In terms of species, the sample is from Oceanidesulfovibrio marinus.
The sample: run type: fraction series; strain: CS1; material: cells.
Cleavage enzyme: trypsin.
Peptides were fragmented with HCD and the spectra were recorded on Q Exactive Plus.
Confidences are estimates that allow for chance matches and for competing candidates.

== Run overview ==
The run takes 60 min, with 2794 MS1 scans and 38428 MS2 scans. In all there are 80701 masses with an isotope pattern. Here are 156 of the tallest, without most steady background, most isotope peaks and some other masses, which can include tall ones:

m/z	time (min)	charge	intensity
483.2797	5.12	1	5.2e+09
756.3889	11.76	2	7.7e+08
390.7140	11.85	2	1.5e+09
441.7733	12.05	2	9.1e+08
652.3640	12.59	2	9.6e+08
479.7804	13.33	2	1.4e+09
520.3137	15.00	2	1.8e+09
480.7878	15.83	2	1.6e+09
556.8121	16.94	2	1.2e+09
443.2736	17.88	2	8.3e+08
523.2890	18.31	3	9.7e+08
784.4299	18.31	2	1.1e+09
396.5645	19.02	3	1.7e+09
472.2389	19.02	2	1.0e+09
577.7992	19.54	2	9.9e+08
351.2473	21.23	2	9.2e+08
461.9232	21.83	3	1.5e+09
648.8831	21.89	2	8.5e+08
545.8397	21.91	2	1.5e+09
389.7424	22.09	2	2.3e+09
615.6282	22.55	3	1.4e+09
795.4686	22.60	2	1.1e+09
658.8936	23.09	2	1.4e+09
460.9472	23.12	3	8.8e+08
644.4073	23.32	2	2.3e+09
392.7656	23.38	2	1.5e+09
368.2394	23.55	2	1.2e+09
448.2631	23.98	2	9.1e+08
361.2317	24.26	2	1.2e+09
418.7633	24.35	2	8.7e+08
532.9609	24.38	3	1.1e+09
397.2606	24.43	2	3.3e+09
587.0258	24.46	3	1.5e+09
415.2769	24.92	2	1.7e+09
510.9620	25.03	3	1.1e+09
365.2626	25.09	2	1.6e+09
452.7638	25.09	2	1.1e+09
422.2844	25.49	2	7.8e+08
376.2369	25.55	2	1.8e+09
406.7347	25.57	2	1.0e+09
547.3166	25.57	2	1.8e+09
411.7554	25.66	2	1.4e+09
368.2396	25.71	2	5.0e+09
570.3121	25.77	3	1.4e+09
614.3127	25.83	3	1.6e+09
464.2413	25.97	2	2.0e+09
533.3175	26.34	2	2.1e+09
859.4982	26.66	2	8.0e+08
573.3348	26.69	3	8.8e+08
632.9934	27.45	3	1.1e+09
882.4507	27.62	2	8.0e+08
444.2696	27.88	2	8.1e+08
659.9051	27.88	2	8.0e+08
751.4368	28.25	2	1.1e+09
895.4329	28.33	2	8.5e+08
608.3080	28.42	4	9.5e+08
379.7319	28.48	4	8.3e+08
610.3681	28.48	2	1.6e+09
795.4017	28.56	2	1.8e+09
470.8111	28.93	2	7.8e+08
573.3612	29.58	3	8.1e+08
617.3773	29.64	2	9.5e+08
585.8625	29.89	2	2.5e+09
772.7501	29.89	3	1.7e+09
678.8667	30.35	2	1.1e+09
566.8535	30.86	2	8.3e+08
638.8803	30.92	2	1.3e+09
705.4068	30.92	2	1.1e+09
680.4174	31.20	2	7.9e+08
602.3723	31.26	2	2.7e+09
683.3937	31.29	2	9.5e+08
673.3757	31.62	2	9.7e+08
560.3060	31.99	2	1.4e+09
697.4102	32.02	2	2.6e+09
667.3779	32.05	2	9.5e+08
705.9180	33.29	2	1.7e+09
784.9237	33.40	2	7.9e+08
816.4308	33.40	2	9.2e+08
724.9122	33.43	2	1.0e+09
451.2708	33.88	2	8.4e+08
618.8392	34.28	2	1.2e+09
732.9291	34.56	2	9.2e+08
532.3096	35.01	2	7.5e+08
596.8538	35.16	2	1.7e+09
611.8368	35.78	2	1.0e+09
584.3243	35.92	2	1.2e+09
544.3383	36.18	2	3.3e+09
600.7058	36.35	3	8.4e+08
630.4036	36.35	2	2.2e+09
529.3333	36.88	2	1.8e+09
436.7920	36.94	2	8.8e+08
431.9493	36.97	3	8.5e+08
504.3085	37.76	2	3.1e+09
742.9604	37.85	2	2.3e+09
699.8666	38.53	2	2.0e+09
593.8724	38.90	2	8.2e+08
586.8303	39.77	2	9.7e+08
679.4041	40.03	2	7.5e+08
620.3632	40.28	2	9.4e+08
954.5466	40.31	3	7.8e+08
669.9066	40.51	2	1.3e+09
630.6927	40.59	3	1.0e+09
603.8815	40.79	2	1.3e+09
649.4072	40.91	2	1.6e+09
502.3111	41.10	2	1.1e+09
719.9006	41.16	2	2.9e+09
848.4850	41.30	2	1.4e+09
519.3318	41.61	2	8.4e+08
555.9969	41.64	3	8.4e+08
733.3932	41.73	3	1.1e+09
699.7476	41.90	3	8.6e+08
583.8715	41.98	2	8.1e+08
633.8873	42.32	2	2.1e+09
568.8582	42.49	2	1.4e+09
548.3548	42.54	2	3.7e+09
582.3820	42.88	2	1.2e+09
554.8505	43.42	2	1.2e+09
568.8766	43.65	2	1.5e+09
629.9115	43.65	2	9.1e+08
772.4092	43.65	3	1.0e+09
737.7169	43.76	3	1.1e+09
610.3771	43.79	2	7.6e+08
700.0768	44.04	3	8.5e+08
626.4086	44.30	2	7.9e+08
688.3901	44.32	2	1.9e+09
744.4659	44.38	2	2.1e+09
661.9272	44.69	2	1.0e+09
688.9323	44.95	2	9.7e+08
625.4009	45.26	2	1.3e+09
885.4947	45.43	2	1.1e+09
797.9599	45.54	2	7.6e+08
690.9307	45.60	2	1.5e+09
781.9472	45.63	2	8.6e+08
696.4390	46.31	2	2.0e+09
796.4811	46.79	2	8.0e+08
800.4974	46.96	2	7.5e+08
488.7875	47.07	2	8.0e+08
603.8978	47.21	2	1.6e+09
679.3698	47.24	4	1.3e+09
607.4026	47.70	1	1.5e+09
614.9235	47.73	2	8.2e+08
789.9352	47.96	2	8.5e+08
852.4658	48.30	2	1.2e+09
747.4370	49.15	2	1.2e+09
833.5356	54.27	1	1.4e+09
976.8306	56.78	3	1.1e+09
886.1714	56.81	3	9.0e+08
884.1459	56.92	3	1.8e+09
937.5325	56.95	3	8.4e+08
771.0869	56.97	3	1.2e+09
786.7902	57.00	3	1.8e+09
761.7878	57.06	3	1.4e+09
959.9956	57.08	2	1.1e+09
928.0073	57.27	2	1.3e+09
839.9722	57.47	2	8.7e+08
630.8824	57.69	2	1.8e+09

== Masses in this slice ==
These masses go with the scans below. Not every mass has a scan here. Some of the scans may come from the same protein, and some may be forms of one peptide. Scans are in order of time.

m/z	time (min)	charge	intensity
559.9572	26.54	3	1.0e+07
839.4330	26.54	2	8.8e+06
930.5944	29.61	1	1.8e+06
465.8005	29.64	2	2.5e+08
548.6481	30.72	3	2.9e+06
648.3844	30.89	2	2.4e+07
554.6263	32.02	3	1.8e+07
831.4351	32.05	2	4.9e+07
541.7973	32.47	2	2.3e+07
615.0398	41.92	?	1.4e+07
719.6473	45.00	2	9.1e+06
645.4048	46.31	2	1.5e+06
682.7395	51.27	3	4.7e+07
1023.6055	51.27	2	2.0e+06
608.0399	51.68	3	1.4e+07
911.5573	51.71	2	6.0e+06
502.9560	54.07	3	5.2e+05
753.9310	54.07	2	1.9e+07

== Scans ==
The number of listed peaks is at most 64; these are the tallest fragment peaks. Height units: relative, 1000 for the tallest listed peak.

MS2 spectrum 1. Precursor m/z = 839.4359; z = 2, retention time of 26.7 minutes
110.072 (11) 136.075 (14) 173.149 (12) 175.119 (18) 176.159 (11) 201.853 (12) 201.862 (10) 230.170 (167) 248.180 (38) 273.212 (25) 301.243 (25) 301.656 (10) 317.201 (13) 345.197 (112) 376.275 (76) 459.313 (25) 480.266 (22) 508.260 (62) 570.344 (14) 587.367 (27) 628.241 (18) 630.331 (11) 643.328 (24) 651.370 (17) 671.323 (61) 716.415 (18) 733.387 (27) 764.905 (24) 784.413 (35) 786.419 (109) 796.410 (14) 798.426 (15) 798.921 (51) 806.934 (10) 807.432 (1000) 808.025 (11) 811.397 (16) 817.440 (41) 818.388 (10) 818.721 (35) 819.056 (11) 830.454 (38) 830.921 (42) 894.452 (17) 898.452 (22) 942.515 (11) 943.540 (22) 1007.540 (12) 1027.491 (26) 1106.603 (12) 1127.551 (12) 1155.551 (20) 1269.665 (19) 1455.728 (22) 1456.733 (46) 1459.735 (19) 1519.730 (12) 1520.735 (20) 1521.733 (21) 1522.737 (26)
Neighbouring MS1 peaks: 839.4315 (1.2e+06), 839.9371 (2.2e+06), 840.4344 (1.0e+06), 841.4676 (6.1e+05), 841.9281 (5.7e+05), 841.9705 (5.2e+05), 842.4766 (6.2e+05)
Suggested sequence: [TMT6plex]-DYYLNEQM[Oxidation]K[TMT6plex], 0.99
Protein: Lon protease (lon, A0ABX6NC79)
Identified fragments:
110.072 (11) [n/a] 136.075 (14) [imm. Y] 173.149 (12) [n/a] 175.119 (18) [n/a] 176.159 (11) [n/a] 201.853 (12) [n/a] 201.862 (10) [n/a] 230.170 (167) [intact tag] 248.180 (38) [n/a] 273.212 (25) [n/a] 301.243 (25) [n/a] 301.656 (10) [n/a] 317.201 (13) [a1] 345.197 (112) [b1] 376.275 (76) [y1] 459.313 (25) [y2-CH4SO] 480.266 (22) [a2] 508.260 (62) [b2] 570.344 (14) [n/a] 587.367 (27) [y3-CH4SO] 628.241 (18) [n/a] 630.331 (11) [n/a] 643.328 (24) [a3] 651.370 (17) [y3] 671.323 (61) [b3] 716.415 (18) [y4-CH4SO] 733.387 (27) [n/a] 764.905 (24) [n/a] 784.413 (35) [b4] 786.419 (109) [n/a] 796.410 (14) [n/a] 798.426 (15) [n/a] 798.921 (51) [n/a] 806.934 (10) [n/a] 807.432 (1000) [parent-CH4SO^2] 808.025 (11) [n/a] 811.397 (16) [n/a] 817.440 (41) [n/a] 818.388 (10) [n/a] 818.721 (35) [n/a] 819.056 (11) [n/a] 830.454 (38) [y5-CH4SO] 830.921 (42) [parent-NH3^2] 894.452 (17) [y5] 898.452 (22) [b5] 942.515 (11) [n/a] 943.540 (22) [y6-CH4SO] 1007.540 (12) [y6] 1027.491 (26) [b6] 1106.603 (12) [y7-CH4SO] 1127.551 (12) [a7] 1155.551 (20) [b7] 1269.665 (19) [y8-CH4SO] 1455.728 (22) [n/a] 1456.733 (46) [n/a] 1459.735 (19) [n/a] 1519.730 (12) [n/a] 1520.735 (20) [n/a] 1521.733 (21) [n/a] 1522.737 (26) [n/a]

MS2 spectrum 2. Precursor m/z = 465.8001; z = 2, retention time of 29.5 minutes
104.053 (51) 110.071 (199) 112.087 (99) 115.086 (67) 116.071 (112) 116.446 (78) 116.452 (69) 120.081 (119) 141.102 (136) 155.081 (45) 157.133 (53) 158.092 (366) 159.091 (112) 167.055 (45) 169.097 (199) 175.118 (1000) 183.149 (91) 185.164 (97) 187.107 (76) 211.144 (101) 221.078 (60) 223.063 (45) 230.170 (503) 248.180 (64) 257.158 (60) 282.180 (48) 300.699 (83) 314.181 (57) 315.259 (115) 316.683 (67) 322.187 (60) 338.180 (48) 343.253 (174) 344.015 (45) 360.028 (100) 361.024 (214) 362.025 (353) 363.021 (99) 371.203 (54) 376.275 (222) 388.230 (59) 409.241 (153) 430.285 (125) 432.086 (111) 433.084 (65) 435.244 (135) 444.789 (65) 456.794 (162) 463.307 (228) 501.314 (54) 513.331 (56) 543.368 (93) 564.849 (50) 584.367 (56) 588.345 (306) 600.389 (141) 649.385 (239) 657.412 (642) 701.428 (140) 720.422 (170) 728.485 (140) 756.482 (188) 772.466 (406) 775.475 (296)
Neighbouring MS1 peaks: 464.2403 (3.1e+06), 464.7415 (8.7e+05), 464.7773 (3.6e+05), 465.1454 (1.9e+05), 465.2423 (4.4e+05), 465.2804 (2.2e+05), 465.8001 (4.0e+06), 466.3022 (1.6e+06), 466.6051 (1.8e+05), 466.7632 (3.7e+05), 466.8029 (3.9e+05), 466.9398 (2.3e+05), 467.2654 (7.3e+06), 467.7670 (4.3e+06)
Suggested sequence: [TMT6plex]-LSLGGVR, 0.99
Protein: Lon protease (lon, A0ABX6NC79)
Identified fragments:
104.053 (51) [n/a] 110.071 (199) [n/a] 112.087 (99) [imm. R-NH3] 115.086 (67) [n/a] 116.071 (112) [n/a] 116.446 (78) [n/a] 116.452 (69) [n/a] 120.081 (119) [n/a] 141.102 (136) [n/a] 155.081 (45) [n/a] 157.133 (53) [n/a] 158.092 (366) [y1-NH3] 159.091 (112) [n/a] 167.055 (45) [n/a] 169.097 (199) [n/a] 175.118 (1000) [y1] 183.149 (91) [n/a] 185.164 (97) [n/a] 187.107 (76) [n/a] 211.144 (101) [n/a] 221.078 (60) [n/a] 223.063 (45) [n/a] 230.170 (503) [intact tag] 248.180 (64) [n/a] 257.158 (60) [y2-NH3] 282.180 (48) [n/a] 300.699 (83) [n/a] 314.181 (57) [y3-NH3] 315.259 (115) [a1] 316.683 (67) [n/a] 322.187 (60) [n/a] 338.180 (48) [n/a] 343.253 (174) [b1] 344.015 (45) [n/a] 360.028 (100) [n/a] 361.024 (214) [n/a] 362.025 (353) [n/a] 363.021 (99) [n/a] 371.203 (54) [y4-NH3] 376.275 (222) [n/a] 388.230 (59) [y4] 409.241 (153) [n/a] 430.285 (125) [b2] 432.086 (111) [n/a] 433.084 (65) [n/a] 435.244 (135) [n/a] 444.789 (65) [n/a] 456.794 (162) [parent-H2O^2] 463.307 (228) [n/a] 501.314 (54) [y5] 513.331 (56) [n/a] 543.368 (93) [b3] 564.849 (50) [n/a] 584.367 (56) [n/a] 588.345 (306) [y6] 600.389 (141) [b4] 649.385 (239) [n/a] 657.412 (642) [b5] 701.428 (140) [n/a] 720.422 (170) [n/a] 728.485 (140) [a6] 756.482 (188) [b6] 772.466 (406) [n/a] 775.475 (296) [n/a]

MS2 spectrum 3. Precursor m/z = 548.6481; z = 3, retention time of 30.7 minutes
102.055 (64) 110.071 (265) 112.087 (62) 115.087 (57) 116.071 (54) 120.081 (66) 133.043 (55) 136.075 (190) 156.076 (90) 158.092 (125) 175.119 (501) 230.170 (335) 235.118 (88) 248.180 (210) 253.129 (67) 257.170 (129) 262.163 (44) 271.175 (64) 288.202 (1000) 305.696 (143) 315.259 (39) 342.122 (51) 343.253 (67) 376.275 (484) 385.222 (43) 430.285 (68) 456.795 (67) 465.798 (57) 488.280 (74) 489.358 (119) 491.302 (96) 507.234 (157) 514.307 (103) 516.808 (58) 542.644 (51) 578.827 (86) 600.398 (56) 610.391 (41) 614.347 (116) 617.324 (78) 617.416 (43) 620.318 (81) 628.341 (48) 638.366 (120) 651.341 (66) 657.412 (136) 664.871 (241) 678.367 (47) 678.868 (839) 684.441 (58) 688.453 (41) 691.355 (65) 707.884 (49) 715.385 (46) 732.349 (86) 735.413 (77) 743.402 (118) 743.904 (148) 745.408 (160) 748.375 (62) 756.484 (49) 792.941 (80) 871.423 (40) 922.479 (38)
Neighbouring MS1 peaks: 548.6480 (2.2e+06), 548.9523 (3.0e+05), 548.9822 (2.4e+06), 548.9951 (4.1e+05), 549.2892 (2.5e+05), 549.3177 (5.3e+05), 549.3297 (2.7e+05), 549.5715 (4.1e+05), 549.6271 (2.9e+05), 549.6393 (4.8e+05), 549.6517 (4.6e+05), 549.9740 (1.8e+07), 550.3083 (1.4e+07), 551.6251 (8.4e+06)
Compared with scan 2, this peptide measures about 713.34 Da heavier. Shared peaks include scan 2's b1, b2, b5, b6 and y1.
Suggested sequence: [TMT6plex]-LSLGGVRDEAEIR, 0.99
Protein: Lon protease (lon, A0ABX6NC79)
Identified fragments:
102.055 (64) [imm. E] 110.071 (265) [n/a] 112.087 (62) [imm. R-NH3] 115.087 (57) [n/a] 116.071 (54) [n/a] 120.081 (66) [n/a] 133.043 (55) [n/a] 136.075 (190) [n/a] 156.076 (90) [n/a] 158.092 (125) [y1-NH3] 175.119 (501) [y1] 230.170 (335) [intact tag] 235.118 (88) [n/a] 248.180 (210) [n/a] 253.129 (67) [n/a] 257.170 (129) [n/a] 262.163 (44) [n/a] 271.175 (64) [y2-NH3] 288.202 (1000) [y2] 305.696 (143) [n/a] 315.259 (39) [a1] 342.122 (51) [n/a] 343.253 (67) [b1] 376.275 (484) [n/a] 385.222 (43) [n/a] 430.285 (68) [b2] 456.795 (67) [b7^2] 465.798 (57) [n/a] 488.280 (74) [y4] 489.358 (119) [n/a] 491.302 (96) [n/a] 507.234 (157) [n/a] 514.307 (103) [b8^2] 516.808 (58) [n/a] 542.644 (51) [parent-H2O^3] 578.827 (86) [b9^2] 600.398 (56) [n/a] 610.391 (41) [n/a] 614.347 (116) [b10^2] 617.324 (78) [y5] 617.416 (43) [n/a] 620.318 (81) [n/a] 628.341 (48) [n/a] 638.366 (120) [n/a] 651.341 (66) [y12^2] 657.412 (136) [b5] 664.871 (241) [n/a] 678.367 (47) [n/a] 678.868 (839) [b11^2] 684.441 (58) [n/a] 688.453 (41) [n/a] 691.355 (65) [n/a] 707.884 (49) [n/a] 715.385 (46) [n/a] 732.349 (86) [y6] 735.413 (77) [b12^2] 743.402 (118) [n/a] 743.904 (148) [n/a] 745.408 (160) [n/a] 748.375 (62) [n/a] 756.484 (49) [b6] 792.941 (80) [n/a] 871.423 (40) [y7-NH3] 922.479 (38) [n/a]

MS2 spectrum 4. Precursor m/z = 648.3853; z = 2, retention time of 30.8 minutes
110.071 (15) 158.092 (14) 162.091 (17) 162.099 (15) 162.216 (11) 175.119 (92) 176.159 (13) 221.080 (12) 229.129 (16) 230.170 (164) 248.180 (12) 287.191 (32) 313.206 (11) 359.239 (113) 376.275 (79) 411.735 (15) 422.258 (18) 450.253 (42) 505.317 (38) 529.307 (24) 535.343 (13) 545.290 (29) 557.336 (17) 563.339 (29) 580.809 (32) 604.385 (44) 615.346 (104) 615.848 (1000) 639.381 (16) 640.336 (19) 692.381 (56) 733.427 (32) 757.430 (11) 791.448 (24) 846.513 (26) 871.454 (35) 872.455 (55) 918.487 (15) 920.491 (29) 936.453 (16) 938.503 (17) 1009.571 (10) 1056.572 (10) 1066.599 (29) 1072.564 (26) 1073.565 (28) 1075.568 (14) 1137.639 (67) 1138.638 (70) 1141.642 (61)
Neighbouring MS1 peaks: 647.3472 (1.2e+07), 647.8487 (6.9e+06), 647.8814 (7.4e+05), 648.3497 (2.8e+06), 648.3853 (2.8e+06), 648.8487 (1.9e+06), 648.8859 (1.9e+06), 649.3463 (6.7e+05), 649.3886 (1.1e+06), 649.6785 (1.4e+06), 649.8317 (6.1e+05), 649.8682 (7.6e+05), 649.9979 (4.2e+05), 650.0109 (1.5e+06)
Suggested sequence: [TMT6plex]-GYLEVEK[TMT6plex], 0.99
Protein: Lon protease (lon, A0ABX6NC79)
Identified fragments:
110.071 (15) [n/a] 158.092 (14) [n/a] 162.091 (17) [n/a] 162.099 (15) [n/a] 162.216 (11) [n/a] 175.119 (92) [n/a] 176.159 (13) [n/a] 221.080 (12) [n/a] 229.129 (16) [n/a] 230.170 (164) [intact tag] 248.180 (12) [n/a] 287.191 (32) [b1] 313.206 (11) [n/a] 359.239 (113) [n/a] 376.275 (79) [y1] 411.735 (15) [n/a] 422.258 (18) [a2] 450.253 (42) [b2] 505.317 (38) [y2] 529.307 (24) [n/a] 535.343 (13) [a3] 545.290 (29) [n/a] 557.336 (17) [n/a] 563.339 (29) [b3] 580.809 (32) [n/a] 604.385 (44) [y3] 615.346 (104) [n/a] 615.848 (1000) [n/a] 639.381 (16) [parent-H2O^2] 640.336 (19) [n/a] 692.381 (56) [b4] 733.427 (32) [y4] 757.430 (11) [n/a] 791.448 (24) [b5] 846.513 (26) [y5] 871.454 (35) [n/a] 872.455 (55) [n/a] 918.487 (15) [n/a] 920.491 (29) [b6] 936.453 (16) [n/a] 938.503 (17) [n/a] 1009.571 (10) [y6] 1056.572 (10) [n/a] 1066.599 (29) [n/a] 1072.564 (26) [n/a] 1073.565 (28) [n/a] 1075.568 (14) [n/a] 1137.639 (67) [n/a] 1138.638 (70) [n/a] 1141.642 (61) [n/a]

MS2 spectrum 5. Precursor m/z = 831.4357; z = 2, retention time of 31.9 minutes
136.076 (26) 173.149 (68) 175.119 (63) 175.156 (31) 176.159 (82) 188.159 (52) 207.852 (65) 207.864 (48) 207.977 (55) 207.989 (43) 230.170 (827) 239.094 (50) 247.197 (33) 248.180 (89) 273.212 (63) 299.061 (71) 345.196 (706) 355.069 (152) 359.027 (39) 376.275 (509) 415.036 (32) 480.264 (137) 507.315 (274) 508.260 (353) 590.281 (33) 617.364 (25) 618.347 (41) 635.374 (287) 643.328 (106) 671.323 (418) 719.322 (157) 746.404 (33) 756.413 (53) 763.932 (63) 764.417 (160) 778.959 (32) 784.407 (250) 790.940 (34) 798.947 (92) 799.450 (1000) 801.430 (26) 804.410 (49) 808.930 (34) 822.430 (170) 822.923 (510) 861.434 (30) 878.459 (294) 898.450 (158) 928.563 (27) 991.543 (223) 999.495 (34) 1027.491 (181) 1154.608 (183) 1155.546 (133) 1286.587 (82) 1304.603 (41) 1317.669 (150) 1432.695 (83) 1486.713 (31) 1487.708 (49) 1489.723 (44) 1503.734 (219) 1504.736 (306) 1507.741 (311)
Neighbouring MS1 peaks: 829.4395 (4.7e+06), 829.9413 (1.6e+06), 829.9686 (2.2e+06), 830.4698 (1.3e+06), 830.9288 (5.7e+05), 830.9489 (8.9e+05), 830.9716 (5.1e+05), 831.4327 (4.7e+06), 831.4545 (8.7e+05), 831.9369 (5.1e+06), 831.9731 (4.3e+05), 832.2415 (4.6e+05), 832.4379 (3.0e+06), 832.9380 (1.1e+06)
Compared with scan 1, the neutral mass is about 16.00 Da lighter. Recurring here: that scan's b1, b2, b3, b4, b5, b6, b7 and y1. Shifted by that mass: scan 1's y3 to 635.374, y5 to 878.459, y6 to 991.543.
Suggested sequence: [TMT6plex]-DYYLNEQMK[TMT6plex], 0.99
Protein: Lon protease (lon, A0ABX6NC79)
Identified fragments:
136.076 (26) [imm. Y] 173.149 (68) [n/a] 175.119 (63) [n/a] 175.156 (31) [n/a] 176.159 (82) [n/a] 188.159 (52) [n/a] 207.852 (65) [n/a] 207.864 (48) [n/a] 207.977 (55) [n/a] 207.989 (43) [n/a] 230.170 (827) [intact tag] 239.094 (50) [n/a] 247.197 (33) [n/a] 248.180 (89) [n/a] 273.212 (63) [n/a] 299.061 (71) [n/a] 345.196 (706) [b1] 355.069 (152) [n/a] 359.027 (39) [n/a] 376.275 (509) [y1] 415.036 (32) [n/a] 480.264 (137) [a2] 507.315 (274) [y2] 508.260 (353) [b2] 590.281 (33) [n/a] 617.364 (25) [y3-H2O] 618.347 (41) [y3-NH3] 635.374 (287) [y3] 643.328 (106) [a3] 671.323 (418) [b3] 719.322 (157) [n/a] 746.404 (33) [y4-H2O] 756.413 (53) [a4] 763.932 (63) [n/a] 764.417 (160) [y4] 778.959 (32) [n/a] 784.407 (250) [b4] 790.940 (34) [n/a] 798.947 (92) [n/a] 799.450 (1000) [n/a] 801.430 (26) [n/a] 804.410 (49) [n/a] 808.930 (34) [n/a] 822.430 (170) [parent-H2O^2] 822.923 (510) [parent-NH3^2] 861.434 (30) [y5-NH3] 878.459 (294) [y5] 898.450 (158) [b5] 928.563 (27) [n/a] 991.543 (223) [y6] 999.495 (34) [a6] 1027.491 (181) [b6] 1154.608 (183) [y7] 1155.546 (133) [b7] 1286.587 (82) [b8] 1304.603 (41) [n/a] 1317.669 (150) [y8] 1432.695 (83) [n/a] 1486.713 (31) [n/a] 1487.708 (49) [n/a] 1489.723 (44) [n/a] 1503.734 (219) [n/a] 1504.736 (306) [n/a] 1507.741 (311) [n/a]

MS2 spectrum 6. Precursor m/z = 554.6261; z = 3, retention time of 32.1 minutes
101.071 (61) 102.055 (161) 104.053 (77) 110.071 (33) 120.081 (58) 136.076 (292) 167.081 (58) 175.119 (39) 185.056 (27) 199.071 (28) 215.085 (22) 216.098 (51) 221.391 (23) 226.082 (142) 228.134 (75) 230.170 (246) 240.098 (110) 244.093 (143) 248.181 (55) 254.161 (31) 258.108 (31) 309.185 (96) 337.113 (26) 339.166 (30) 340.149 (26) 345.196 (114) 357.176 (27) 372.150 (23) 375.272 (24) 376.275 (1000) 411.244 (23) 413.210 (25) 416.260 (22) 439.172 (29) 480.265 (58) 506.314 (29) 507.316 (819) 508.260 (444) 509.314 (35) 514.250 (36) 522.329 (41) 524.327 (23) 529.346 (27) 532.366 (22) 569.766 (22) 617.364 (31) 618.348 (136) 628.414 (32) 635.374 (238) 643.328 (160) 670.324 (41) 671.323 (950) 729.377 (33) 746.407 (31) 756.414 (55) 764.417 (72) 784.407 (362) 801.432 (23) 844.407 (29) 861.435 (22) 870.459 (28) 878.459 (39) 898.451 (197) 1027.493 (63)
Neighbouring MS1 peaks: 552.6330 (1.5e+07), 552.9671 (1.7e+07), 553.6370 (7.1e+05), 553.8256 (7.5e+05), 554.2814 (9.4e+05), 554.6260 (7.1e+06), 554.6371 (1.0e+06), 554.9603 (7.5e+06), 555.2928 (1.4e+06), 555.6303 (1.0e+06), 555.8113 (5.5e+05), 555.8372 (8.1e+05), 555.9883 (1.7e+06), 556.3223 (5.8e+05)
The same neutral mass as scan 5, at another charge and at about the same time. Recurring here: that scan's b4, b5, b6, y1, y2, y3, y4 and y5.
Suggested sequence: [TMT6plex]-DYYLNEQMK[TMT6plex], 0.99
Protein: Lon protease (lon, A0ABX6NC79)
Identified fragments:
101.071 (61) [imm. Q] 102.055 (161) [imm. E] 104.053 (77) [imm. M] 110.071 (33) [n/a] 120.081 (58) [n/a] 136.076 (292) [imm. Y] 167.081 (58) [n/a] 175.119 (39) [n/a] 185.056 (27) [n/a] 199.071 (28) [n/a] 215.085 (22) [n/a] 216.098 (51) [internal NE-CO] 221.391 (23) [n/a] 226.082 (142) [internal NE-H2O] 228.134 (75) [internal LN] 230.170 (246) [intact tag] 240.098 (110) [internal EQ-H2O] 244.093 (143) [internal NE] 248.181 (55) [n/a] 254.161 (31) [y2^2] 258.108 (31) [internal EQ] 309.185 (96) [n/a] 337.113 (26) [n/a] 339.166 (30) [internal LNE-H2O] 340.149 (26) [n/a] 345.196 (114) [b1] 357.176 (27) [internal LNE] 372.150 (23) [internal NEQ] 375.272 (24) [n/a] 376.275 (1000) [y1] 411.244 (23) [n/a] 413.210 (25) [n/a] 416.260 (22) [n/a] 439.172 (29) [n/a] 480.265 (58) [a2] 506.314 (29) [n/a] 507.316 (819) [y2] 508.260 (444) [b2] 509.314 (35) [n/a] 514.250 (36) [n/a] 522.329 (41) [n/a] 524.327 (23) [n/a] 529.346 (27) [n/a] 532.366 (22) [n/a] 569.766 (22) [n/a] 617.364 (31) [y3-H2O] 618.348 (136) [y3-NH3] 628.414 (32) [n/a] 635.374 (238) [y3] 643.328 (160) [a3] 670.324 (41) [n/a] 671.323 (950) [b3] 729.377 (33) [n/a] 746.407 (31) [y4-H2O] 756.414 (55) [a4] 764.417 (72) [y4] 784.407 (362) [b4] 801.432 (23) [n/a] 844.407 (29) [n/a] 861.435 (22) [y5-NH3] 870.459 (28) [a5] 878.459 (39) [y5] 898.451 (197) [b5] 1027.493 (63) [b6]

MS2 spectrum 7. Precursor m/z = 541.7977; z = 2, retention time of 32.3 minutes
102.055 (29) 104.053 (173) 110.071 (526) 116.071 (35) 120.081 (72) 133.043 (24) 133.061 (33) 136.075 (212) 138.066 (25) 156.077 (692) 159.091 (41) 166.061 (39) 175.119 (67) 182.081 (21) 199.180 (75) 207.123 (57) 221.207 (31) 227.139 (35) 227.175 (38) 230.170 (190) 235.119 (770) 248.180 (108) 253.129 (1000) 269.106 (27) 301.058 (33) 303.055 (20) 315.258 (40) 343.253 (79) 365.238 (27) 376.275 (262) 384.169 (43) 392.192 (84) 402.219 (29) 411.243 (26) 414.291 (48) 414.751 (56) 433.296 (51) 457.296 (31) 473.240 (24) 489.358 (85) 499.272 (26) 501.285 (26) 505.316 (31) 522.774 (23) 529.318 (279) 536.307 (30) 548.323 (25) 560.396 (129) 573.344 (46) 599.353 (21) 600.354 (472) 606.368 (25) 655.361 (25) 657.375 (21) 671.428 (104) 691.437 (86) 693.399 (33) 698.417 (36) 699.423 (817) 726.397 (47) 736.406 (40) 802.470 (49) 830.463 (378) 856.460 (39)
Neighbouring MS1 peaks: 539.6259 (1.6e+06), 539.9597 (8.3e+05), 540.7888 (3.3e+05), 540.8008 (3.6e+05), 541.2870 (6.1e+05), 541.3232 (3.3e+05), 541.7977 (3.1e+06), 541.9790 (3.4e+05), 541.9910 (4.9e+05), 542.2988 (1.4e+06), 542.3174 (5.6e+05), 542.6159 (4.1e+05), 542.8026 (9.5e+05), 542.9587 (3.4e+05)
Suggested sequence: [TMT6plex]-LADAVMPH, 0.99
Protein: Lon protease (lon, A0ABX6NC79)
Identified fragments:
102.055 (29) [n/a] 104.053 (173) [imm. M] 110.071 (526) [imm. H] 116.071 (35) [n/a] 120.081 (72) [n/a] 133.043 (24) [n/a] 133.061 (33) [n/a] 136.075 (212) [n/a] 138.066 (25) [y1-H2O] 156.077 (692) [y1] 159.091 (41) [n/a] 166.061 (39) [n/a] 175.119 (67) [n/a] 182.081 (21) [n/a] 199.180 (75) [n/a] 207.123 (57) [n/a] 221.207 (31) [n/a] 227.139 (35) [n/a] 227.175 (38) [n/a] 230.170 (190) [intact tag] 235.119 (770) [y2-H2O] 248.180 (108) [n/a] 253.129 (1000) [y2] 269.106 (27) [n/a] 301.058 (33) [n/a] 303.055 (20) [n/a] 315.258 (40) [a1] 343.253 (79) [b1] 365.238 (27) [n/a] 376.275 (262) [n/a] 384.169 (43) [y3] 392.192 (84) [n/a] 402.219 (29) [n/a] 411.243 (26) [n/a] 414.291 (48) [b2] 414.751 (56) [n/a] 433.296 (51) [n/a] 457.296 (31) [n/a] 473.240 (24) [n/a] 489.358 (85) [n/a] 499.272 (26) [n/a] 501.285 (26) [n/a] 505.316 (31) [n/a] 522.774 (23) [n/a] 529.318 (279) [b3] 536.307 (30) [n/a] 548.323 (25) [n/a] 560.396 (129) [n/a] 573.344 (46) [n/a] 599.353 (21) [n/a] 600.354 (472) [b4] 606.368 (25) [n/a] 655.361 (25) [n/a] 657.375 (21) [n/a] 671.428 (104) [a5] 691.437 (86) [n/a] 693.399 (33) [n/a] 698.417 (36) [n/a] 699.423 (817) [b5] 726.397 (47) [n/a] 736.406 (40) [n/a] 802.470 (49) [a6] 830.463 (378) [b6] 856.460 (39) [n/a]

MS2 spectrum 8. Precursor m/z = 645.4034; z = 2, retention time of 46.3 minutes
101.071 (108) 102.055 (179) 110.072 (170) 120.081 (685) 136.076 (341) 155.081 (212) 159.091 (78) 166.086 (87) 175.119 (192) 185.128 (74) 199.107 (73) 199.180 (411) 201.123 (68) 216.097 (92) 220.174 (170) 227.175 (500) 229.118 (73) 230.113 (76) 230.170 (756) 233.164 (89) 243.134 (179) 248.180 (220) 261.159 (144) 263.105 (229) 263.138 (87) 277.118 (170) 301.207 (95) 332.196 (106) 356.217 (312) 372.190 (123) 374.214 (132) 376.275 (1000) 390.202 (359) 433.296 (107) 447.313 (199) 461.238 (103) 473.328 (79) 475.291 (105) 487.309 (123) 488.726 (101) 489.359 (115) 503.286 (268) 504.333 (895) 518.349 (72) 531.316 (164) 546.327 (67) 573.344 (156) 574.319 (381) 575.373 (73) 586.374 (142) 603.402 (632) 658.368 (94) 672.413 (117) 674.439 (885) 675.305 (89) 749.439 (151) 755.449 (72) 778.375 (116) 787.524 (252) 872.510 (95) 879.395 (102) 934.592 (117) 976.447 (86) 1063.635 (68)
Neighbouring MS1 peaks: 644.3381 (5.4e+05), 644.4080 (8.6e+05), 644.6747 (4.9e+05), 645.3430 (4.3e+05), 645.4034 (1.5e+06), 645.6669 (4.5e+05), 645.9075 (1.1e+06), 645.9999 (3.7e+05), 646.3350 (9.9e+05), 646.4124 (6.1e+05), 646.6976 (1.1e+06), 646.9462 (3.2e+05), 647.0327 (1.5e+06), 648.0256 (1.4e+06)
Suggested sequence: ILEFLAVQK[TMT6plex], 0.99
Protein: Lon protease (lon, A0ABX6NC79)
Identified fragments:
101.071 (108) [imm. Q] 102.055 (179) [imm. E] 110.072 (170) [n/a] 120.081 (685) [imm. F] 136.076 (341) [n/a] 155.081 (212) [n/a] 159.091 (78) [n/a] 166.086 (87) [n/a] 175.119 (192) [n/a] 185.128 (74) [internal LA] 199.107 (73) [n/a] 199.180 (411) [a2] 201.123 (68) [n/a] 216.097 (92) [n/a] 220.174 (170) [n/a] 227.175 (500) [b2] 229.118 (73) [n/a] 230.113 (76) [n/a] 230.170 (756) [intact tag] 233.164 (89) [internal FL-CO] 243.134 (179) [internal LE] 248.180 (220) [n/a] 261.159 (144) [internal FL] 263.105 (229) [n/a] 263.138 (87) [n/a] 277.118 (170) [internal EF] 301.207 (95) [n/a] 332.196 (106) [internal FLA] 356.217 (312) [b3] 372.190 (123) [internal LEF-H2O] 374.214 (132) [n/a] 376.275 (1000) [y1] 390.202 (359) [internal LEF] 433.296 (107) [n/a] 447.313 (199) [n/a] 461.238 (103) [internal EFLA] 473.328 (79) [n/a] 475.291 (105) [a4] 487.309 (123) [y2-NH3] 488.726 (101) [n/a] 489.359 (115) [n/a] 503.286 (268) [b4] 504.333 (895) [y2] 518.349 (72) [n/a] 531.316 (164) [n/a] 546.327 (67) [n/a] 573.344 (156) [n/a] 574.319 (381) [n/a] 575.373 (73) [n/a] 586.374 (142) [y3-NH3] 603.402 (632) [y3] 658.368 (94) [n/a] 672.413 (117) [n/a] 674.439 (885) [y4] 675.305 (89) [n/a] 749.439 (151) [n/a] 755.449 (72) [n/a] 778.375 (116) [n/a] 787.524 (252) [y5] 872.510 (95) [n/a] 879.395 (102) [n/a] 934.592 (117) [y6] 976.447 (86) [n/a] 1063.635 (68) [y7]

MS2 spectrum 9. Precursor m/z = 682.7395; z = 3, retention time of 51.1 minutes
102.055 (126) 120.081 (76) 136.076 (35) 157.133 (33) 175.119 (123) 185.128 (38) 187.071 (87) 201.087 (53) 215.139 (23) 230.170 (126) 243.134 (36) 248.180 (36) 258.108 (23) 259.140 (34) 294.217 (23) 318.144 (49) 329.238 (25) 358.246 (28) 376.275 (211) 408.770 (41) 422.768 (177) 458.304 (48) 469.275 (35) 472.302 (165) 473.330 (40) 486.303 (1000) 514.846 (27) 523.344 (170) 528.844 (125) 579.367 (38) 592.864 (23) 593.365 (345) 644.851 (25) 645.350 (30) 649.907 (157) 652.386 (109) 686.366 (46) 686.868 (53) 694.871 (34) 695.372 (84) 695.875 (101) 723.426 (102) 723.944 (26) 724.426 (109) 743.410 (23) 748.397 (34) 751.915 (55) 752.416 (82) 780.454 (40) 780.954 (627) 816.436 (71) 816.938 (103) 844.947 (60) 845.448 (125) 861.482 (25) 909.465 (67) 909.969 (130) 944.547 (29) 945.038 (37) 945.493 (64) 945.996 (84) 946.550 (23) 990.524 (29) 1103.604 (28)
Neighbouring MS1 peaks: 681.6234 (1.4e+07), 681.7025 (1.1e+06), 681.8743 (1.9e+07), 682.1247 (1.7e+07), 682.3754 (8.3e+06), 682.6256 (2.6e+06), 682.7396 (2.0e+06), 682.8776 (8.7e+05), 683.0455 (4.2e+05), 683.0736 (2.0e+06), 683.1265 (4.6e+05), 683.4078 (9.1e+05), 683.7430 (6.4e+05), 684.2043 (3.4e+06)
Suggested sequence: [TMT6plex]-K[TMT6plex]QEVLEIFDPLTR, 0.99
Protein: Lon protease (lon, A0ABX6NC79)
Identified fragments:
102.055 (126) [imm. E] 120.081 (76) [imm. F] 136.076 (35) [n/a] 157.133 (33) [n/a] 175.119 (123) [y1] 185.128 (38) [n/a] 187.071 (87) [n/a] 201.087 (53) [n/a] 215.139 (23) [internal LT] 230.170 (126) [intact tag] 243.134 (36) [internal LE] 248.180 (36) [n/a] 258.108 (23) [internal QE] 259.140 (34) [y2-NH3] 294.217 (23) [b1^2] 318.144 (49) [n/a] 329.238 (25) [n/a] 358.246 (28) [b2^2] 376.275 (211) [n/a] 408.770 (41) [n/a] 422.768 (177) [b3^2] 458.304 (48) [n/a] 469.275 (35) [y4-NH3] 472.302 (165) [b4^2] 473.330 (40) [n/a] 486.303 (1000) [y4] 514.846 (27) [n/a] 523.344 (170) [n/a] 528.844 (125) [b5^2] 579.367 (38) [n/a] 592.864 (23) [n/a] 593.365 (345) [b6^2] 644.851 (25) [n/a] 645.350 (30) [n/a] 649.907 (157) [b7^2] 652.386 (109) [n/a] 686.366 (46) [n/a] 686.868 (53) [n/a] 694.871 (34) [n/a] 695.372 (84) [n/a] 695.875 (101) [n/a] 723.426 (102) [n/a] 723.944 (26) [n/a] 724.426 (109) [n/a] 743.410 (23) [n/a] 748.397 (34) [y6] 751.915 (55) [n/a] 752.416 (82) [n/a] 780.454 (40) [n/a] 780.954 (627) [b9^2] 816.436 (71) [n/a] 816.938 (103) [n/a] 844.947 (60) [n/a] 845.448 (125) [n/a] 861.482 (25) [y7] 909.465 (67) [n/a] 909.969 (130) [n/a] 944.547 (29) [n/a] 945.038 (37) [n/a] 945.493 (64) [n/a] 945.996 (84) [n/a] 946.550 (23) [n/a] 990.524 (29) [y8] 1103.604 (28) [y9]

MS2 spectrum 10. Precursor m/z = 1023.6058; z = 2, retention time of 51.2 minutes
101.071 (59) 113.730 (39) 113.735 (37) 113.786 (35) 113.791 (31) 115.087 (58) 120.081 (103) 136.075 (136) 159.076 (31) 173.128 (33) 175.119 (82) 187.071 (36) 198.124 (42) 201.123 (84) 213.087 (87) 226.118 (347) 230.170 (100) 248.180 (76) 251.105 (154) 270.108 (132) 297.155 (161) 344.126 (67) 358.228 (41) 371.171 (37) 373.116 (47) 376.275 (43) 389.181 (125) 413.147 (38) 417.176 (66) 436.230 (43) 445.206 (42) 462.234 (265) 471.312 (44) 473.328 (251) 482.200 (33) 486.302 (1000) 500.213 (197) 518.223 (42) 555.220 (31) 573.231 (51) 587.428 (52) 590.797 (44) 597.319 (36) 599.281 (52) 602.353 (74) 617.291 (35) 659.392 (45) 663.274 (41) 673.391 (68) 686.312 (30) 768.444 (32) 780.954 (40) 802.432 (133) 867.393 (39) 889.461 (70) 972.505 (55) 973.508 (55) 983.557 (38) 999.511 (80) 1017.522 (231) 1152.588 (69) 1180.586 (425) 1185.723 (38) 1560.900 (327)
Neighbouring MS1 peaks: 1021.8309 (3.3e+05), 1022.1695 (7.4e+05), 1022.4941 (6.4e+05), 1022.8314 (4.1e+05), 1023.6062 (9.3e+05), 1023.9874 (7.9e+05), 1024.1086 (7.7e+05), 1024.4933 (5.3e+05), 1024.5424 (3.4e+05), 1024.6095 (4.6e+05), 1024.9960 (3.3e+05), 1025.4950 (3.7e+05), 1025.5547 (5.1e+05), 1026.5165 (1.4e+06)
The same neutral mass as scan 9, in a different charge state and at about the same time. Shared peaks include that scan's b9^2, y1 and y4.
Suggested sequence: [TMT6plex]-K[TMT6plex]QEVLEIFDPLTR, 0.90
Protein: Lon protease (lon, A0ABX6NC79)
Identified fragments:
101.071 (59) [imm. Q] 113.730 (39) [n/a] 113.735 (37) [n/a] 113.786 (35) [n/a] 113.791 (31) [n/a] 115.087 (58) [n/a] 120.081 (103) [imm. F] 136.075 (136) [n/a] 159.076 (31) [n/a] 173.128 (33) [n/a] 175.119 (82) [y1] 187.071 (36) [n/a] 198.124 (42) [n/a] 201.123 (84) [n/a] 213.087 (87) [n/a] 226.118 (347) [n/a] 230.170 (100) [intact tag] 248.180 (76) [n/a] 251.105 (154) [n/a] 270.108 (132) [n/a] 297.155 (161) [n/a] 344.126 (67) [n/a] 358.228 (41) [n/a] 371.171 (37) [n/a] 373.116 (47) [n/a] 376.275 (43) [n/a] 389.181 (125) [n/a] 413.147 (38) [n/a] 417.176 (66) [n/a] 436.230 (43) [n/a] 445.206 (42) [n/a] 462.234 (265) [n/a] 471.312 (44) [n/a] 473.328 (251) [n/a] 482.200 (33) [n/a] 486.302 (1000) [y4] 500.213 (197) [n/a] 518.223 (42) [n/a] 555.220 (31) [n/a] 573.231 (51) [n/a] 587.428 (52) [b1] 590.797 (44) [n/a] 597.319 (36) [n/a] 599.281 (52) [n/a] 602.353 (74) [n/a] 617.291 (35) [n/a] 659.392 (45) [n/a] 663.274 (41) [n/a] 673.391 (68) [n/a] 686.312 (30) [n/a] 768.444 (32) [n/a] 780.954 (40) [b9^2] 802.432 (133) [n/a] 867.393 (39) [n/a] 889.461 (70) [n/a] 972.505 (55) [y8-H2O] 973.508 (55) [y8-H2O 13C] 983.557 (38) [n/a] 999.511 (80) [n/a] 1017.522 (231) [n/a] 1152.588 (69) [n/a] 1180.586 (425) [n/a] 1185.723 (38) [b6] 1560.900 (327) [b9]

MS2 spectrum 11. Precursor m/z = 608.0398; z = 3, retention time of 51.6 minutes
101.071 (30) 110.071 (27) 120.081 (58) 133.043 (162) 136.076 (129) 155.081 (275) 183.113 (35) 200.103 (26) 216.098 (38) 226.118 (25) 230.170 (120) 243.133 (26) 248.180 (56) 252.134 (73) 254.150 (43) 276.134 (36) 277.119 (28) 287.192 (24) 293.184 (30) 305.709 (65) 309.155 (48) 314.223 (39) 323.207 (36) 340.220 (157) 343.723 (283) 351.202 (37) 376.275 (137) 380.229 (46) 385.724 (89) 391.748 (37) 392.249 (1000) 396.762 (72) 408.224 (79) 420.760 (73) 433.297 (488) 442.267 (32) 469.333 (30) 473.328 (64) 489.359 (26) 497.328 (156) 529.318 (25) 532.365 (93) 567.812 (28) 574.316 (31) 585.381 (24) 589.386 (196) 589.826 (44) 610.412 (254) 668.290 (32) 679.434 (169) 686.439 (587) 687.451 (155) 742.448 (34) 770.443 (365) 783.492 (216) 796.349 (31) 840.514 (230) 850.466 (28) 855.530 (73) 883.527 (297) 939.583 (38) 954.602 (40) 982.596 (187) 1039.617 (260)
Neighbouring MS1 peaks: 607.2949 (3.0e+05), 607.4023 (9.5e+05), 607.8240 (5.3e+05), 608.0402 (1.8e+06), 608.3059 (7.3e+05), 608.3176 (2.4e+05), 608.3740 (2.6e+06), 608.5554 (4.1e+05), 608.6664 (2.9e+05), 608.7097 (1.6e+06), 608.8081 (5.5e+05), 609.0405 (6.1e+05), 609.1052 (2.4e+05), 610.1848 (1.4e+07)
Suggested sequence: [TMT6plex]-GPILC[Carbamidomethyl]LVGPPGVGK[TMT6plex], 0.99
Protein: Lon protease (lon, A0ABX6NC79)
Identified fragments:
101.071 (30) [n/a] 110.071 (27) [n/a] 120.081 (58) [n/a] 133.043 (162) [imm. C(cam)] 136.076 (129) [n/a] 155.081 (275) [internal GP] 183.113 (35) [n/a] 200.103 (26) [n/a] 216.098 (38) [n/a] 226.118 (25) [n/a] 230.170 (120) [intact tag] 243.133 (26) [n/a] 248.180 (56) [n/a] 252.134 (73) [internal GPP] 254.150 (43) [internal VGP] 276.134 (36) [n/a] 277.119 (28) [n/a] 287.192 (24) [b1] 293.184 (30) [n/a] 305.709 (65) [n/a] 309.155 (48) [internal GPPG] 314.223 (39) [n/a] 323.207 (36) [n/a] 340.220 (157) [n/a] 343.723 (283) [y5^2] 351.202 (37) [internal VGPP] 376.275 (137) [y1] 380.229 (46) [n/a] 385.724 (89) [n/a] 391.748 (37) [n/a] 392.249 (1000) [y6^2] 396.762 (72) [n/a] 408.224 (79) [internal PPGVG] 420.760 (73) [y7^2] 433.297 (488) [y2] 442.267 (32) [n/a] 469.333 (30) [a3] 473.328 (64) [n/a] 489.359 (26) [n/a] 497.328 (156) [b3] 529.318 (25) [n/a] 532.365 (93) [y3] 567.812 (28) [n/a] 574.316 (31) [n/a] 585.381 (24) [n/a] 589.386 (196) [y4] 589.826 (44) [n/a] 610.412 (254) [b4] 668.290 (32) [n/a] 679.434 (169) [n/a] 686.439 (587) [y5] 687.451 (155) [n/a] 742.448 (34) [a5] 770.443 (365) [b5] 783.492 (216) [y6] 796.349 (31) [n/a] 840.514 (230) [y7] 850.466 (28) [n/a] 855.530 (73) [a6] 883.527 (297) [b6] 939.583 (38) [y8] 954.602 (40) [a7] 982.596 (187) [b7] 1039.617 (260) [b8]

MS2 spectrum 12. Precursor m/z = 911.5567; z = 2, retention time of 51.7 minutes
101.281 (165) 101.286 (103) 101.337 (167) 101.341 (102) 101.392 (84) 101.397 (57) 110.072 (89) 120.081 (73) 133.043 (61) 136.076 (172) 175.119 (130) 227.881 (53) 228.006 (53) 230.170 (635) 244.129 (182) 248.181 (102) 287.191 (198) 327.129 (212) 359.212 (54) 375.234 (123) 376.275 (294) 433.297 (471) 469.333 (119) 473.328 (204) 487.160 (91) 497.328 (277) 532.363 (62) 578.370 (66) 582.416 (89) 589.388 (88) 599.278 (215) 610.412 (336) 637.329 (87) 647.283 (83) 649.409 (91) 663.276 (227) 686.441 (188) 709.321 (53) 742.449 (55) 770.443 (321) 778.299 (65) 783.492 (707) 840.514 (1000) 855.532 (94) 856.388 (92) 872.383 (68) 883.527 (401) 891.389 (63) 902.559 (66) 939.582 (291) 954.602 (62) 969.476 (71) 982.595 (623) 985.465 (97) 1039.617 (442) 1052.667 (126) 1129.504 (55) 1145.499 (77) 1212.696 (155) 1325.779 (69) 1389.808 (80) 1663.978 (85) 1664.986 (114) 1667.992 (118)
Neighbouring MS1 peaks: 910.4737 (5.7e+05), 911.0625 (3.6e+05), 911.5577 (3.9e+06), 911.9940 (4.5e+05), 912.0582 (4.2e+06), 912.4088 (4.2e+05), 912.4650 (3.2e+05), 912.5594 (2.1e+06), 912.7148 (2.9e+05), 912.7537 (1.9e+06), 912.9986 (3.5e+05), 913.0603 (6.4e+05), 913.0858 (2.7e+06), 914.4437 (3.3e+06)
Same neutral mass as scan 11, at another charge and at about the same time. The peaks in common include scan 11's y1, y2, y3, y4, y5, y6, y7 and y8.
Suggested sequence: [TMT6plex]-GPILC[Carbamidomethyl]LVGPPGVGK[TMT6plex], 0.99
Protein: Lon protease (lon, A0ABX6NC79)
Identified fragments:
101.281 (165) [n/a] 101.286 (103) [n/a] 101.337 (167) [n/a] 101.341 (102) [n/a] 101.392 (84) [n/a] 101.397 (57) [n/a] 110.072 (89) [n/a] 120.081 (73) [n/a] 133.043 (61) [imm. C(cam)] 136.076 (172) [n/a] 175.119 (130) [n/a] 227.881 (53) [n/a] 228.006 (53) [n/a] 230.170 (635) [intact tag] 244.129 (182) [n/a] 248.181 (102) [n/a] 287.191 (198) [b1] 327.129 (212) [n/a] 359.212 (54) [n/a] 375.234 (123) [n/a] 376.275 (294) [y1] 433.297 (471) [y2] 469.333 (119) [a3] 473.328 (204) [n/a] 487.160 (91) [n/a] 497.328 (277) [b3] 532.363 (62) [y3] 578.370 (66) [n/a] 582.416 (89) [a4] 589.388 (88) [y4] 599.278 (215) [n/a] 610.412 (336) [b4] 637.329 (87) [n/a] 647.283 (83) [n/a] 649.409 (91) [n/a] 663.276 (227) [n/a] 686.441 (188) [y5] 709.321 (53) [n/a] 742.449 (55) [a5] 770.443 (321) [b5] 778.299 (65) [n/a] 783.492 (707) [y6] 840.514 (1000) [y7] 855.532 (94) [a6] 856.388 (92) [n/a] 872.383 (68) [n/a] 883.527 (401) [b6] 891.389 (63) [n/a] 902.559 (66) [n/a] 939.582 (291) [y8] 954.602 (62) [a7] 969.476 (71) [n/a] 982.595 (623) [b7] 985.465 (97) [n/a] 1039.617 (442) [b8] 1052.667 (126) [y9] 1129.504 (55) [n/a] 1145.499 (77) [n/a] 1212.696 (155) [y10] 1325.779 (69) [y11] 1389.808 (80) [b12] 1663.978 (85) [n/a] 1664.986 (114) [n/a] 1667.992 (118) [n/a]

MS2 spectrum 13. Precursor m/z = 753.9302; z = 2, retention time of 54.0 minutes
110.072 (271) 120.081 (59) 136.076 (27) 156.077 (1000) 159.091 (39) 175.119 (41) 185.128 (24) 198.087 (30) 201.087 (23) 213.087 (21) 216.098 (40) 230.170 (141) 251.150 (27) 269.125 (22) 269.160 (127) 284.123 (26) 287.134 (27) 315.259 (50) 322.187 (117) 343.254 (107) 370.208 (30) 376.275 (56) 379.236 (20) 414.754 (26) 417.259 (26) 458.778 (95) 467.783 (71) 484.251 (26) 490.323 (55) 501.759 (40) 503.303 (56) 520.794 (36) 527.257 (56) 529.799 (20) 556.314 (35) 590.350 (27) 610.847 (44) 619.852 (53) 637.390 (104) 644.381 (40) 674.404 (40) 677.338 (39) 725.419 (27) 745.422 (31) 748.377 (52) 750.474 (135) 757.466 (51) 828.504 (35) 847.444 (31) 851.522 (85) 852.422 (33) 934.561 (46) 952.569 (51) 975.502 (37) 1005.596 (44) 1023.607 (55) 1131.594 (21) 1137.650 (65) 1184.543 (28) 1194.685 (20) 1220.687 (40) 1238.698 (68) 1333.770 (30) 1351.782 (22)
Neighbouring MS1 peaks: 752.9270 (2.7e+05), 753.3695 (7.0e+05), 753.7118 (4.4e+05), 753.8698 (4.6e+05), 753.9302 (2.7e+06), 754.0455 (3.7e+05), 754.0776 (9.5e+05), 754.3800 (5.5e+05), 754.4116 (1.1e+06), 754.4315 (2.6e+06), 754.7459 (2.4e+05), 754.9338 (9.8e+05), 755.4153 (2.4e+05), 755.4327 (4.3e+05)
Suggested sequence: [TMT6plex]-IFFITTANTLH, 0.99
Protein: Lon protease (lon, A0ABX6NC79)
Identified fragments:
110.072 (271) [imm. H] 120.081 (59) [imm. F] 136.076 (27) [n/a] 156.077 (1000) [y1] 159.091 (39) [n/a] 175.119 (41) [n/a] 185.128 (24) [n/a] 198.087 (30) [internal NT-H2O] 201.087 (23) [n/a] 213.087 (21) [n/a] 216.098 (40) [internal NT] 230.170 (141) [intact tag] 251.150 (27) [y2-H2O] 269.125 (22) [internal TAN-H2O] 269.160 (127) [y2] 284.123 (26) [n/a] 287.134 (27) [internal TAN] 315.259 (50) [a1] 322.187 (117) [n/a] 343.254 (107) [b1] 370.208 (30) [y3] 376.275 (56) [n/a] 379.236 (20) [n/a] 414.754 (26) [n/a] 417.259 (26) [n/a] 458.778 (95) [n/a] 467.783 (71) [n/a] 484.251 (26) [y4] 490.323 (55) [b2] 501.759 (40) [n/a] 503.303 (56) [n/a] 520.794 (36) [n/a] 527.257 (56) [n/a] 529.799 (20) [n/a] 556.314 (35) [n/a] 590.350 (27) [n/a] 610.847 (44) [n/a] 619.852 (53) [n/a] 637.390 (104) [b3] 644.381 (40) [n/a] 674.404 (40) [n/a] 677.338 (39) [n/a] 725.419 (27) [n/a] 745.422 (31) [parent-NH3^2] 748.377 (52) [n/a] 750.474 (135) [b4] 757.466 (51) [n/a] 828.504 (35) [n/a] 847.444 (31) [n/a] 851.522 (85) [b5] 852.422 (33) [n/a] 934.561 (46) [b6-H2O] 952.569 (51) [b6] 975.502 (37) [n/a] 1005.596 (44) [b7-H2O] 1023.607 (55) [b7] 1131.594 (21) [n/a] 1137.650 (65) [b8] 1184.543 (28) [n/a] 1194.685 (20) [n/a] 1220.687 (40) [b9-H2O] 1238.698 (68) [b9] 1333.770 (30) [b10-H2O] 1351.782 (22) [b10]

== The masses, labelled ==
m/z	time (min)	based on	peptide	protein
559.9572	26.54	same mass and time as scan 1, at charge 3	[TMT6plex]-DYYLNEQM[Oxidation]K[TMT6plex]	lon
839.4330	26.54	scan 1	[TMT6plex]-DYYLNEQM[Oxidation]K[TMT6plex]	lon
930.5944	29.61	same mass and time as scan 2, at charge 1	[TMT6plex]-LSLGGVR	lon
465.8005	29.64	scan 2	[TMT6plex]-LSLGGVR	lon
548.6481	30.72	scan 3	[TMT6plex]-LSLGGVRDEAEIR	lon
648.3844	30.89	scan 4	[TMT6plex]-GYLEVEK[TMT6plex]	lon
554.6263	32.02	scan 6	[TMT6plex]-DYYLNEQMK[TMT6plex]	lon
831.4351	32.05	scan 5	[TMT6plex]-DYYLNEQMK[TMT6plex]	lon
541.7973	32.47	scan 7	[TMT6plex]-LADAVMPH	lon
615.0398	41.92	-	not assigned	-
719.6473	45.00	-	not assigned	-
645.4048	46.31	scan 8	ILEFLAVQK[TMT6plex]	lon
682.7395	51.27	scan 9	[TMT6plex]-K[TMT6plex]QEVLEIFDPLTR	lon
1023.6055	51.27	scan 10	[TMT6plex]-K[TMT6plex]QEVLEIFDPLTR	lon
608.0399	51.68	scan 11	[TMT6plex]-GPILC[Carbamidomethyl]LVGPPGVGK[TMT6plex]	lon
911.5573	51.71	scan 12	[TMT6plex]-GPILC[Carbamidomethyl]LVGPPGVGK[TMT6plex]	lon
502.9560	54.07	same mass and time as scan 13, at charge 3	[TMT6plex]-IFFITTANTLH	lon
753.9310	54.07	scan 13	[TMT6plex]-IFFITTANTLH	lon

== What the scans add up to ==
- Scans 1, 2, 3, 4, 5, 6, 7, 8, 9, 10, 11, 12 and 13: 9 peptides of Lon protease (lon, A0ABX6NC79). These scans cover residues 177-184, 192-204, 239-247, 346-354, 361-374, 392-404, 478-488 and 505-511 of its 822 residues.